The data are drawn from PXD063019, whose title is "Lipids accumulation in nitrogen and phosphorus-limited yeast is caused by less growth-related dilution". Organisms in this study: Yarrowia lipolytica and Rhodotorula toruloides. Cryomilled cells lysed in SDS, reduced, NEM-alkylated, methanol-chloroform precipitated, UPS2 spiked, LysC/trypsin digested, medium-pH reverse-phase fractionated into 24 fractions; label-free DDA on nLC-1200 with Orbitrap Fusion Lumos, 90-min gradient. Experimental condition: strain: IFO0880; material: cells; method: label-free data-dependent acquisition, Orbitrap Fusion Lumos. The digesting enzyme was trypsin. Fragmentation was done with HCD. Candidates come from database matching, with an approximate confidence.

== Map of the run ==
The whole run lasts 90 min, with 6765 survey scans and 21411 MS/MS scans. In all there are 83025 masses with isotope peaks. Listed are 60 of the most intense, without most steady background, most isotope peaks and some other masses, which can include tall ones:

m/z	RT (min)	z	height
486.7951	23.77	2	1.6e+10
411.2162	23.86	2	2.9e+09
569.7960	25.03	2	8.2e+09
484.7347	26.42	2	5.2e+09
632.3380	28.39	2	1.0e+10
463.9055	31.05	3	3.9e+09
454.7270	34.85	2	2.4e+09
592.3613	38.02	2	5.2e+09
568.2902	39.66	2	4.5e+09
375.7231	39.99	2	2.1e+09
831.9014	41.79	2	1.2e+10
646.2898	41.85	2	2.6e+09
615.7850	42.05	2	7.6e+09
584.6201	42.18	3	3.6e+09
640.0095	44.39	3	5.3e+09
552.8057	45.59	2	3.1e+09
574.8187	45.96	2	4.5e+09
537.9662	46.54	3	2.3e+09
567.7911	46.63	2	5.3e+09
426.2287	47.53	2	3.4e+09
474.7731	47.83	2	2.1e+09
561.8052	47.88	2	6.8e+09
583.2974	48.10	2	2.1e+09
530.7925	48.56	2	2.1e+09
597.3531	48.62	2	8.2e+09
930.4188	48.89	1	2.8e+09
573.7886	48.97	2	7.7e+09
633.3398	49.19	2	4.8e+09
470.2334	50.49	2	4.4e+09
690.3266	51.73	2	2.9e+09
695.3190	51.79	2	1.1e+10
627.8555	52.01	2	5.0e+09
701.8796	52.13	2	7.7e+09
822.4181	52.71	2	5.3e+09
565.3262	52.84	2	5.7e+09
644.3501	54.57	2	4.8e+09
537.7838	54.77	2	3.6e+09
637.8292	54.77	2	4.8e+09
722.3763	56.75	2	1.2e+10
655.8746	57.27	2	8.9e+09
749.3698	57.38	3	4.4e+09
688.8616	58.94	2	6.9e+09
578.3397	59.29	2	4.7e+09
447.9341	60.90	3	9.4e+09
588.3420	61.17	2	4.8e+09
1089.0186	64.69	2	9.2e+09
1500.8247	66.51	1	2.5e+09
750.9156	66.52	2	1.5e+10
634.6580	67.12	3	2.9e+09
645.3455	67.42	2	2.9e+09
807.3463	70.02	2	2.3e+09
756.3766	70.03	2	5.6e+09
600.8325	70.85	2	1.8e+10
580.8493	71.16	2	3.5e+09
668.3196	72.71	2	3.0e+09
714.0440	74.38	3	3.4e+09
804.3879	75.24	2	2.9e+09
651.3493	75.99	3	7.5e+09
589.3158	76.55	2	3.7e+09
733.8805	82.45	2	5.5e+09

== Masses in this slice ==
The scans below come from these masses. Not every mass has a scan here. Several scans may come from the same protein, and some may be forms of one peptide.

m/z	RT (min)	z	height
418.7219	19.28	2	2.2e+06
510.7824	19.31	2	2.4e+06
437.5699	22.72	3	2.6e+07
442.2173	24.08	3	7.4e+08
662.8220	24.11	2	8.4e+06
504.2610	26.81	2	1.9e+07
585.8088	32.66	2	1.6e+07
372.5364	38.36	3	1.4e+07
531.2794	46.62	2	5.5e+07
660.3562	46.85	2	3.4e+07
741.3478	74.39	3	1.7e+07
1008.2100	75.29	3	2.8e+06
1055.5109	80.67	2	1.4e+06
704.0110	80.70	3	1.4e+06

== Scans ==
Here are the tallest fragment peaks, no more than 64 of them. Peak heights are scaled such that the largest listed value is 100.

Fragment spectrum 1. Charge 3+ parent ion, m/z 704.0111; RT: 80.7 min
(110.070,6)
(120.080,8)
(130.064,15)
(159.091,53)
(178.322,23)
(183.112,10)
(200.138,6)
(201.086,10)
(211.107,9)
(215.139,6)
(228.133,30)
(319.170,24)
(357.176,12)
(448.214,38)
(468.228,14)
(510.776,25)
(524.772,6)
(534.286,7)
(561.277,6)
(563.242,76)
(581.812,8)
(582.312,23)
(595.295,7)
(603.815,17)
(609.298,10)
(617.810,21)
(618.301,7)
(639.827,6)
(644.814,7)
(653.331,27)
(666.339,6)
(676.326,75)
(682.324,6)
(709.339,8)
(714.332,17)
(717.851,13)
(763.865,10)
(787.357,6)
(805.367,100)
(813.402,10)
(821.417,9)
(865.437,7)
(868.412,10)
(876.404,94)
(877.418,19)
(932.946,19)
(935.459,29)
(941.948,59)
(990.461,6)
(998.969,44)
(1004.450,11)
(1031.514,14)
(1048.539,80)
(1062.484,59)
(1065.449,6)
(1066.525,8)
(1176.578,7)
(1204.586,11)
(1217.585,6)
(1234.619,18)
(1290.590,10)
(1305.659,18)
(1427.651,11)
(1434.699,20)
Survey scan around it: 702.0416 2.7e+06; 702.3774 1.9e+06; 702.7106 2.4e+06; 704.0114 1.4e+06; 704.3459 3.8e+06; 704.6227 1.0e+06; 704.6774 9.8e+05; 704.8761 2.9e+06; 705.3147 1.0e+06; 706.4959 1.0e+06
Assigned peaks:
mz,ion
319.17,y3 +GSR
448.21,y4 +E
563.24,y5 +D
676.33,y6 +I
805.37,y7 +E
876.40,y8 +A
1062.48,y9 +W
1290.59,y11 +DI
1427.65,y12 +H
714.33,y12^2+
763.87,y13^2+ +V
813.40,y14^2+ +V
877.42,y15^2+ +Q
941.95,y16^2+ +E
998.97,y17^2+ +N
228.13,b2 +LN
357.18,b3 +E
935.46,b8
468.23,b8^2+
1048.54,b9 +I
524.77,b9^2+
1234.62,b10 +W
617.81,b10^2+
1305.66,b11 +A
653.33,b11^2+
1434.70,b12 +E
717.85,b12^2+
787.36,y7-H2O
868.41,y15-H2O^2+
932.95,y16-H2O^2+
990.46,y17-NH3^2+
211.11,b2-NH3
666.34,b6-NH3
1031.51,b9-NH3
1217.59,b10-NH3
609.30,b10-NH3^2+
644.81,b11-NH3^2+
709.34,b12-NH3^2+
200.14,a2
201.09,internal AE
110.07,Imm-H
159.09,Imm-W
First choice: LNEQVVHDIWAEIDEGSR, 99%

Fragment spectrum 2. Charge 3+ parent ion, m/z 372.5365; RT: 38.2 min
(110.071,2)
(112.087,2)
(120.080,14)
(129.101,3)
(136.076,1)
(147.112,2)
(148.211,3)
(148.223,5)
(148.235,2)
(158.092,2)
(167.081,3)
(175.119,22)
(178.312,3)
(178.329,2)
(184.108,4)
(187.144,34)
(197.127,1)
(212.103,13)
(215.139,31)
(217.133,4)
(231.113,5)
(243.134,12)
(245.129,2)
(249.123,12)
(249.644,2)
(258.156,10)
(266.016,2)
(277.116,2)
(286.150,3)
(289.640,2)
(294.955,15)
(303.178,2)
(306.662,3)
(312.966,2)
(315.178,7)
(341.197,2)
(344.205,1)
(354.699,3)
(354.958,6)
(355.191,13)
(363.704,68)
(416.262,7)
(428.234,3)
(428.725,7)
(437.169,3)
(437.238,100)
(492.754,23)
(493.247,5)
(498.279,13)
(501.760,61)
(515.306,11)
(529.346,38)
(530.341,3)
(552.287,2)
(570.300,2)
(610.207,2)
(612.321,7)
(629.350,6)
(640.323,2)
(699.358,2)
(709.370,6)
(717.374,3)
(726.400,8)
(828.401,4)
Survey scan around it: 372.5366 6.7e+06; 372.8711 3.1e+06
Assigned peaks:
mz,ion
175.12,y1 +R
515.31,y4 +PSR
258.16,y4^2+
629.35,y5 +N
315.18,y5^2+
726.40,y6 +P
363.70,y6^2+
437.24,y7^2+ +F
501.76,y8^2+ +E
243.13,b2 +IE
158.09,y1-NH3
498.28,y4-NH3
249.64,y4-NH3^2+
612.32,y5-NH3
306.66,y5-NH3^2+
709.37,y6-NH3
354.70,y6-H2O^2+
355.19,y6-NH3^2+
428.23,y7-H2O^2+
428.73,y7-NH3^2+
492.75,y8-H2O^2+
493.25,y8-NH3^2+
215.14,a2
184.11,internal PN-CO
212.10,internal PN
217.13,internal FP-CO
245.13,internal FP
249.12,internal EF-CO
277.12,internal EF
552.29,internal PNPSR
112.09,Imm-R-NH3
120.08,Imm-F
First choice: IEFPNPSRR, 99%

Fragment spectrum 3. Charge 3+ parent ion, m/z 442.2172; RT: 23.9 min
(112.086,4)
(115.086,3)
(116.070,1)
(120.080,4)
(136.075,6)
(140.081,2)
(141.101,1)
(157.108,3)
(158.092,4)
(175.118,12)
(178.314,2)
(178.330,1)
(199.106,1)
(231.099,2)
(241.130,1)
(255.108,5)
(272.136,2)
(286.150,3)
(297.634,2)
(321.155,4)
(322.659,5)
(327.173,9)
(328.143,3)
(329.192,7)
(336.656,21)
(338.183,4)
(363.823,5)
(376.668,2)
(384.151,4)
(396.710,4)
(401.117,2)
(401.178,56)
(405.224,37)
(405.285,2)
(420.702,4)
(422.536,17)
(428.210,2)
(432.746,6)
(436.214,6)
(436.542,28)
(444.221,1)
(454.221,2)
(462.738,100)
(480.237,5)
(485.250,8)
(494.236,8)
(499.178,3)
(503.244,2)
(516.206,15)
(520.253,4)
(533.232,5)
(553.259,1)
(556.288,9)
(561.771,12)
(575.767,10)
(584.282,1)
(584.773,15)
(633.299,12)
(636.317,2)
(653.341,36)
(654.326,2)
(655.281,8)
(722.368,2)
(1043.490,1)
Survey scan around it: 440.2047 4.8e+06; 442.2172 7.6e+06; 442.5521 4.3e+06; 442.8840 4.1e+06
Assigned peaks:
mz,ion
175.12,y1 +R
338.18,y2 +Y
485.25,y3 +F
556.29,y4 +A
653.34,y5 +P
327.17,y5^2+
405.22,y6^2+ +R
462.74,y7^2+ +D
520.25,y8^2+ +D
584.77,y9^2+ +E
286.15,b2 +RE
401.18,b3 +D
516.21,b4 +D
336.66,b5^2+ +R
420.70,b7^2+ +PA
494.24,b8^2+ +F
575.77,b9^2+ +Y
157.11,y1-H2O
158.09,y1-NH3
321.16,y2-NH3
636.32,y5-NH3
396.71,y6-NH3^2+
454.22,y7-NH3^2+
384.15,b3-NH3
499.18,b4-NH3
655.28,b5-NH3
328.14,b5-NH3^2+
376.67,b6-NH3^2+
436.21,precursor-H2O^3+
436.54,precursor-NH3^3+
272.14,internal DR
112.09,Imm-R-NH3
120.08,Imm-F
136.08,Imm-Y
First choice: REDDRPAFYR, 99%

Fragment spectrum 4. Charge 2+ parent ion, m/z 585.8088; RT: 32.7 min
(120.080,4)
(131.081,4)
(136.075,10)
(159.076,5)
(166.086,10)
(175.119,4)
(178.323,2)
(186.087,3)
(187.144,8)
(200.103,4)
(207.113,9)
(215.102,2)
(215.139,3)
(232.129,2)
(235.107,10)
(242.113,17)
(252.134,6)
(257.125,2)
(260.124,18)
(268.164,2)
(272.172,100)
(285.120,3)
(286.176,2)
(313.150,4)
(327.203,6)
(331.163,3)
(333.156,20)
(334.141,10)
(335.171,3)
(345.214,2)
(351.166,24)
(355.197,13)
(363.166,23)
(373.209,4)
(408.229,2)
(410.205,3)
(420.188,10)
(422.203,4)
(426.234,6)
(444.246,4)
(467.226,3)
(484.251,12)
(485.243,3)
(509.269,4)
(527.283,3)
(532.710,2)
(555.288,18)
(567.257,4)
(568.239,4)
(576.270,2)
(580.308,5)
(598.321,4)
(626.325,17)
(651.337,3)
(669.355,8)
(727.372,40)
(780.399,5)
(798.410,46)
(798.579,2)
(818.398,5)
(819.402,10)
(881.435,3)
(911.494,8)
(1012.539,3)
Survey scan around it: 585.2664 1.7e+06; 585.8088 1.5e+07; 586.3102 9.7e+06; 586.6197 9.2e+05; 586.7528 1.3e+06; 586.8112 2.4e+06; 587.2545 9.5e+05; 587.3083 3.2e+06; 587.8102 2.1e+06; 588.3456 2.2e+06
Assigned peaks:
mz,ion
175.12,y1 +R
272.17,y2 +P
484.25,y4 +PD
555.29,y5 +A
626.33,y6 +A
727.37,y7 +T
798.41,y8 +A
911.49,y9 +I
1012.54,y10 +T
159.08,b2 +SA
260.12,b3 +T
373.21,b4 +I
444.25,b5 +A
467.23,y4-NH3
780.40,y8-H2O
242.11,b3-H2O
355.20,b4-H2O
426.23,b5-H2O
527.28,b6-H2O
598.32,b7-H2O
669.36,b8-H2O
881.44,b10-H2O
131.08,a2
232.13,a3
345.21,a4
187.14,internal TI-CO
215.14,internal TI
268.16,internal ATI-H2O
286.18,internal ATI
First choice: SATIATAAPDPR, 99%

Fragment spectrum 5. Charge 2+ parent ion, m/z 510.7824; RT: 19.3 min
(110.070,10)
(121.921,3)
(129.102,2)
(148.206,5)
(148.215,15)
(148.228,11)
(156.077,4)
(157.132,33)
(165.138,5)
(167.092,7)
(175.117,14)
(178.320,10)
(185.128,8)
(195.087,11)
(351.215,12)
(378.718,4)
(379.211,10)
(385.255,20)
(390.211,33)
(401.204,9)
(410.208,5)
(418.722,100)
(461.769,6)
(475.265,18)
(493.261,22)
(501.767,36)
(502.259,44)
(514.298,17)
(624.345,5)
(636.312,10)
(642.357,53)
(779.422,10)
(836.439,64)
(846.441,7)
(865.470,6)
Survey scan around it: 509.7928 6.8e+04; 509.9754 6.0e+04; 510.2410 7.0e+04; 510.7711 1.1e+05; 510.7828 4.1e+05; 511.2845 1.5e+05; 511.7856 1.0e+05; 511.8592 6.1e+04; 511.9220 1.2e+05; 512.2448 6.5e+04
Assigned peaks:
mz,ion
175.12,y1 +R
385.26,y3 +PL
514.30,y4 +E
642.36,y5 +Q
779.42,y6 +H
390.21,y6^2+
836.44,y7 +G
418.72,y7^2+
475.27,y8^2+ +I
185.13,b2 +AI
379.21,b4 +GH
636.31,b6 +QE
846.44,b8 +PL
624.35,y5-H2O
410.21,y7-NH3^2+
157.13,a2
351.22,a4
167.09,internal GH-CO
195.09,internal GH
110.07,Imm-H
First choice: AIGHQEPLR, 99%

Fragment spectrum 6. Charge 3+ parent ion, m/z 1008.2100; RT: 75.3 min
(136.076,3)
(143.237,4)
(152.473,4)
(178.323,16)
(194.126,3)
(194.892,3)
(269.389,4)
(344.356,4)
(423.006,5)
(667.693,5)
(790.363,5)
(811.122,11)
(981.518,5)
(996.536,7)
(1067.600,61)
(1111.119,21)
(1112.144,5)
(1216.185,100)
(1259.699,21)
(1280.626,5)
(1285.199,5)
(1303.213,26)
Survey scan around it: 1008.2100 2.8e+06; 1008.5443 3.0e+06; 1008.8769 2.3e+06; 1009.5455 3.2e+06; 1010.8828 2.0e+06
Assigned peaks:
mz,ion
1067.60,y22^2+
1111.12,y23^2+ +S
1216.19,y25^2+ +PL
1259.70,y26^2+ +S
1303.21,y27^2+ +S
First choice: TSTGASSPLSPATTLSPSLAAIAAPSGTPVRR, 60%

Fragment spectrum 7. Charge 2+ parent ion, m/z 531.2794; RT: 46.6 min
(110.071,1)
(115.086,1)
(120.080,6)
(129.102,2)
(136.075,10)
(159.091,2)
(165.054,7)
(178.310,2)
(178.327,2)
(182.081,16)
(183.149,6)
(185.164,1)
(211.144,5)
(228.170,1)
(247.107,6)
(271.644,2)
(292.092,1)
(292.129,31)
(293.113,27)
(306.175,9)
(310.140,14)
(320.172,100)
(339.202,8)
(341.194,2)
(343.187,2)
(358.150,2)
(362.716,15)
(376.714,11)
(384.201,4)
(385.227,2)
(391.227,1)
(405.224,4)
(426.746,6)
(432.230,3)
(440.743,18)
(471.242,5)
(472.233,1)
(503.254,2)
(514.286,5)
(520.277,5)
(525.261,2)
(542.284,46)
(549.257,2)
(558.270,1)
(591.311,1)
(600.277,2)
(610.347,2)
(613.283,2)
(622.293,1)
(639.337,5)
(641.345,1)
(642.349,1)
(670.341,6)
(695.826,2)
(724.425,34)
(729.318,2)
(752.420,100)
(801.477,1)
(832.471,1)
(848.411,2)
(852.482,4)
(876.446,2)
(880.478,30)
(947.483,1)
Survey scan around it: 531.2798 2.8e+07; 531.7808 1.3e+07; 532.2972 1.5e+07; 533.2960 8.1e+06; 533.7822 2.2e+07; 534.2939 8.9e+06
Assigned peaks:
mz,ion
182.08,y1 +Y
310.14,y2 +Q
520.28,y4 +PI
591.31,y5 +A
343.19,b2 +WR
471.24,b4 +GA
542.28,b5 +A
271.64,b5^2+
639.34,b6 +P
320.17,b6^2+
752.42,b7 +I
376.71,b7^2+
880.48,b8 +Q
440.74,b8^2+
292.13,y2-H2O
293.11,y2-NH3
503.25,y4-NH3
525.26,b5-NH3
432.23,b8-NH3^2+
514.29,a5
724.43,a7
852.48,a8
183.15,internal PI-CO
211.14,internal PI
339.20,internal PIQ
136.08,Imm-Y
159.09,Imm-W
First choice: WRGAAPIQY, 99%

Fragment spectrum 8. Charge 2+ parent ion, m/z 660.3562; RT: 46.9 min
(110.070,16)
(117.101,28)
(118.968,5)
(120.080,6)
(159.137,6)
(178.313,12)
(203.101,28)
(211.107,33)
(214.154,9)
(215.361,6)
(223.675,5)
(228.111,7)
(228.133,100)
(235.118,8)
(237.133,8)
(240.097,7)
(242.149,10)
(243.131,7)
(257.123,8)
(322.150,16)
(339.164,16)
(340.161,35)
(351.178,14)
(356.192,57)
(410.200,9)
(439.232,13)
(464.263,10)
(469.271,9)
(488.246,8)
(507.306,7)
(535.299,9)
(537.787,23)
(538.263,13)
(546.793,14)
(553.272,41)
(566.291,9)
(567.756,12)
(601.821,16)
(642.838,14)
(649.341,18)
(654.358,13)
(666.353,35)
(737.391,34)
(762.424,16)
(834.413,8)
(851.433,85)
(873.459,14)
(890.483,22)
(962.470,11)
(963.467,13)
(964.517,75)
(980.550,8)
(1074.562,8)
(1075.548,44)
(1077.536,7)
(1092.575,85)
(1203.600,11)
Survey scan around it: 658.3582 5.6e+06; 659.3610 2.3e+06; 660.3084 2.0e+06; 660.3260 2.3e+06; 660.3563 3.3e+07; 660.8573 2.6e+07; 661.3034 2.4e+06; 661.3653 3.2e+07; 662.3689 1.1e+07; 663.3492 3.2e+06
Assigned peaks:
mz,ion
203.10,y2 +PS
340.16,y3 +H
439.23,y4 +V
553.27,y5 +N
666.35,y6 +L
737.39,y7 +A
851.43,y8 +N
964.52,y9 +L
1092.58,y10 +Q
546.79,y10^2+
228.13,b2 +VQ
356.19,b3 +Q
469.27,b4 +L
654.36,b6 +NA
980.55,b9 +LNV
322.15,y3-H2O
834.41,y8-NH3
1074.56,y10-H2O
1075.55,y10-NH3
537.79,y10-H2O^2+
1203.60,y11-NH3
601.82,y11-H2O^2+
211.11,b2-NH3
339.16,b3-NH3
566.29,b5-NH3
214.15,internal QL-CO
235.12,internal HP
237.13,internal VH
242.15,internal QL
257.12,internal QQ
351.18,internal NVH
464.26,internal LNVH
110.07,Imm-H
First choice: VQQLNALNVHPS, 99%

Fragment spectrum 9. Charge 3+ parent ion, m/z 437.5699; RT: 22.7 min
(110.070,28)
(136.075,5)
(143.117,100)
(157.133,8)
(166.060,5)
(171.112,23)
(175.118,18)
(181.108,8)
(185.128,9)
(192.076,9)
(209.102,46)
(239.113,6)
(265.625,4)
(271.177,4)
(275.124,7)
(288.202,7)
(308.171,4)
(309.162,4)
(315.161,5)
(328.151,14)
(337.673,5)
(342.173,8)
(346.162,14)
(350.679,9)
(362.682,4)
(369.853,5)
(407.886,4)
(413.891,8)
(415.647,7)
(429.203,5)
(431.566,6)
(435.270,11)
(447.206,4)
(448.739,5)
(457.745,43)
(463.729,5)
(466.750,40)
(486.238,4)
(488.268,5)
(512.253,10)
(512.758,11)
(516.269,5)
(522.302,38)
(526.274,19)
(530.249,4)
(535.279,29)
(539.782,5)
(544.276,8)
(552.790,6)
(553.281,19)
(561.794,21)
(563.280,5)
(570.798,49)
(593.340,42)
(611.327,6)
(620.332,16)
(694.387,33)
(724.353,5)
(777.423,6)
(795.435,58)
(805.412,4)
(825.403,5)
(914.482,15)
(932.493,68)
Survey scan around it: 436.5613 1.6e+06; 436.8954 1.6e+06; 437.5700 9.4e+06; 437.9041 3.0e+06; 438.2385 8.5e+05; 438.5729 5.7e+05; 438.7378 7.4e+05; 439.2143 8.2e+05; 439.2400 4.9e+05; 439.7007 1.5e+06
Assigned peaks:
mz,ion
175.12,y1 +R
288.20,y2 +I
435.27,y3 +F
522.30,y4 +S
593.34,y5 +A
694.39,y6 +T
795.44,y7 +T
932.49,y8 +H
466.75,y8^2+
535.28,y9^2+ +H
570.80,y10^2+ +A
620.33,y11^2+ +V
413.89,y11^3+
171.11,b2 +AV
516.27,b5 +AHH
309.16,b6^2+ +T
512.25,b10^2+
271.18,y2-NH3
777.42,y7-H2O
914.48,y8-H2O
457.75,y8-H2O^2+
526.27,y9-H2O^2+
561.79,y10-H2O^2+
611.33,y11-H2O^2+
350.68,b7-H2O^2+
143.12,a2
488.27,a5
431.57,precursor-H2O^3+
181.11,internal AH-CO
209.10,internal AH
239.11,internal HT
275.12,internal HH
308.17,internal VAH
346.16,internal AHH
447.21,internal AHHT
110.07,Imm-H
512.76,b10^2+ 13C
First choice: AVAHHTTASFIR, 99%

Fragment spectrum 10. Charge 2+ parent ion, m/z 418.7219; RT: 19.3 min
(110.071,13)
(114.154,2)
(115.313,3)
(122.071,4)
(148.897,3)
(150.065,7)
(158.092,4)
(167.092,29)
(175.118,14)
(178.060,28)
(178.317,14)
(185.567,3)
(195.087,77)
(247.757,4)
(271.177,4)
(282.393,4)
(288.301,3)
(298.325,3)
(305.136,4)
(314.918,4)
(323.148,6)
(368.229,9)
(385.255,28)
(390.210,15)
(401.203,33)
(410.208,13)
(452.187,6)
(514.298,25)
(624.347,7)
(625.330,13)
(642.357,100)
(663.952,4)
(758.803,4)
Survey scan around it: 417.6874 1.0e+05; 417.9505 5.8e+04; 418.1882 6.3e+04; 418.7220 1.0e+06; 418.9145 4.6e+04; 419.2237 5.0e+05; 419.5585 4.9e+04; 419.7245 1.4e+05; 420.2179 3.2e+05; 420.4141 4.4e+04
Against scan 5, the neutral mass is about 184.12 Da lighter. The two peak together, so the shorter may have broken off the longer in the ion source. Recurring here: scan 5's y1, y3, y4, y5 and y6^2+. Moved by the same mass: scan 5's b4 to 195.09 (b2 here), b6 to 452.19 (b4 here).
Assigned peaks:
mz,ion
175.12,y1 +R
385.26,y3 +PL
514.30,y4 +E
642.36,y5 +Q
390.21,y6^2+ +H
195.09,b2 +GH
323.15,b3 +Q
452.19,b4 +E
158.09,y1-NH3
271.18,y2-NH3
368.23,y3-NH3
624.35,y5-H2O
625.33,y5-NH3
305.14,b3-H2O
167.09,a2
410.21,precursor-NH3^2+
110.07,Imm-H
First choice: GHQEPLR, 99%

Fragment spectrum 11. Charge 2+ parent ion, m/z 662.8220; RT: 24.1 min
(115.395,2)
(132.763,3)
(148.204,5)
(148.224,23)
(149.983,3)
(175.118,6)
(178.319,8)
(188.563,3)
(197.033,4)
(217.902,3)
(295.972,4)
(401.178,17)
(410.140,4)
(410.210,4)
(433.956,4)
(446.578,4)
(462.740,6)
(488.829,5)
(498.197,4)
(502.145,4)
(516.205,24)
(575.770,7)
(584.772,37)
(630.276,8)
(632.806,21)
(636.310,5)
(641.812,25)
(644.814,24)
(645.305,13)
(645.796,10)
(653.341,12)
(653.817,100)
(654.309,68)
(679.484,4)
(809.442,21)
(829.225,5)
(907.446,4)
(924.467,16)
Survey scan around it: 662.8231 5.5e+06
The same neutral mass as scan 3, in a different charge state and at about the same time. Recurring here: scan 3's b3, b4, b9^2+, y1, y5, y7^2+ and y9^2+.
Assigned peaks:
mz,ion
175.12,y1 +R
653.34,y5
809.44,y6 +R
924.47,y7 +D
462.74,y7^2+
584.77,y9^2+ +ED
401.18,b3 +RED
516.21,b4 +D
575.77,b9^2+
636.31,y5-NH3
907.45,y7-NH3
498.20,b4-H2O
653.82,precursor-H2O^2+
654.31,precursor-NH3^2+
First choice: REDDRPAFYR, 98%

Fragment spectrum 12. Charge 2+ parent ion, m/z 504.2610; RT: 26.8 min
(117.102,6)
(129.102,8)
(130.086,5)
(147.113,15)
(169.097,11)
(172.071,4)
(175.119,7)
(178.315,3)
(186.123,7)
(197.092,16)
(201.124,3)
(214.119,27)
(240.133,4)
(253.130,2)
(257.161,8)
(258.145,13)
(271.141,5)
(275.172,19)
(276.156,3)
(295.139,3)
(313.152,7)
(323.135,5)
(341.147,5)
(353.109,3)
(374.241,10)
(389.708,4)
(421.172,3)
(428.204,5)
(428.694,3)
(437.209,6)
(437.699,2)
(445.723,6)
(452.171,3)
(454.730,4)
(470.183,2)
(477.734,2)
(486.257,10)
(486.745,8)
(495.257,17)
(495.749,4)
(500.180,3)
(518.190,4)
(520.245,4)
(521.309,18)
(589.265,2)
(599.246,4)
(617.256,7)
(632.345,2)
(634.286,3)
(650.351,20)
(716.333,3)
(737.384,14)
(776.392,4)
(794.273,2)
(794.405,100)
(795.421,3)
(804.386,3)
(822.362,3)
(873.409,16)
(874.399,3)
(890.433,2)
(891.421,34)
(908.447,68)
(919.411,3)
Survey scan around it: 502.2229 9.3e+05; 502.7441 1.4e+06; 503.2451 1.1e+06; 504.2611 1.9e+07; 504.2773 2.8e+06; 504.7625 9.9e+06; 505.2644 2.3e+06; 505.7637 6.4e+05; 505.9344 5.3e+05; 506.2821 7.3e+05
Assigned peaks:
mz,ion
147.11,y1 +K
275.17,y2 +Q
374.24,y3 +V
521.31,y4 +F
650.35,y5 +E
737.38,y6 +S
794.41,y7 +G
908.45,y8 +N
454.73,y8^2+
214.12,b2 +VN
271.14,b3 +G
634.29,b6 +SEF
129.10,y1-H2O
130.09,y1-NH3
257.16,y2-H2O
258.15,y2-NH3
632.35,y5-H2O
776.39,y7-H2O
890.43,y8-H2O
891.42,y8-NH3
445.72,y8-H2O^2+
197.09,b2-NH3
253.13,b3-H2O
341.15,b4-NH3
617.26,b6-NH3
186.12,a2
495.26,precursor-H2O^2+
495.75,precursor-NH3^2+
172.07,internal NG
421.17,internal GSEF
First choice: VNGSEFVQK, 99%

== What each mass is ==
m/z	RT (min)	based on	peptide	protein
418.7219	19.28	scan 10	GHQEPLR	methionyl-tRNA formyltransferase (A0A0K3CPP9)
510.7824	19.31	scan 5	AIGHQEPLR	methionyl-tRNA formyltransferase (A0A0K3CPP9)
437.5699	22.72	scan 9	AVAHHTTASFIR	26S proteasome regulatory subunit 6B homolog (A0A511KIK3)
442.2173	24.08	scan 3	REDDRPAFYR	26S proteasome regulatory subunit 6B homolog (A0A511KIK3)
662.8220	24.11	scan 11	REDDRPAFYR	26S proteasome regulatory subunit 6B homolog (A0A511KIK3)
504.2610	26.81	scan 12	VNGSEFVQK	26S proteasome regulatory subunit 6B homolog (A0A511KIK3)
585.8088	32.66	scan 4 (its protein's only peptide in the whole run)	SATIATAAPDPR	BY PROTMAP: gi|472584790|gb|EMS22365.1| DNA repair and recombination protein RAD52 [Rhodosporidium toruloides NP11] gi|647401075|emb|CDR47044.1| RHTO0S13e05072g1_1 [Rhodosporidium toruloides] (A0A0K3CSS5) (rests on one peptide)
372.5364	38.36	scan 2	IEFPNPSRR	26S proteasome regulatory subunit 6B homolog (A0A511KIK3)
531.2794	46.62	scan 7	WRGAAPIQY	methionyl-tRNA formyltransferase (A0A0K3CPP9)
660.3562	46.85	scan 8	VQQLNALNVHPS	methionyl-tRNA formyltransferase (A0A0K3CPP9)
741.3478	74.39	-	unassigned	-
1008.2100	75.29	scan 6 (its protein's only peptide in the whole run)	TSTGASSPLSPATTLSPSLAAIAAPSGTPVRR (uncertain)	F-box domain-containing protein (A0A2S9ZYT3), if the peptide is right (rests on one peptide)
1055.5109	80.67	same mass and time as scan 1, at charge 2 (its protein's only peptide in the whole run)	LNEQVVHDIWAEIDEGSR	Proteophosphoglycan 5 (A0A0K3CDH1) (rests on one peptide)
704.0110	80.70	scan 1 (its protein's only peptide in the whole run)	LNEQVVHDIWAEIDEGSR	Proteophosphoglycan 5 (A0A0K3CDH1) (rests on one peptide)

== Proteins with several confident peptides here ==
- Scans 2, 3, 9, 11 and 12: 4 peptides of 26S proteasome regulatory subunit 6B homolog (Rt10032_c09g3752, A0A511KIK3). These scans cover residues 213-233, 326-334 and 404-413 of its 413 residues.
- Scans 5, 7, 8 and 10: 4 peptides of methionyl-tRNA formyltransferase (FGENESH: predicted gene_18.116, A0A0K3CPP9). These scans cover residues 159-170, 175-183 and 299-307 of its 449 residues.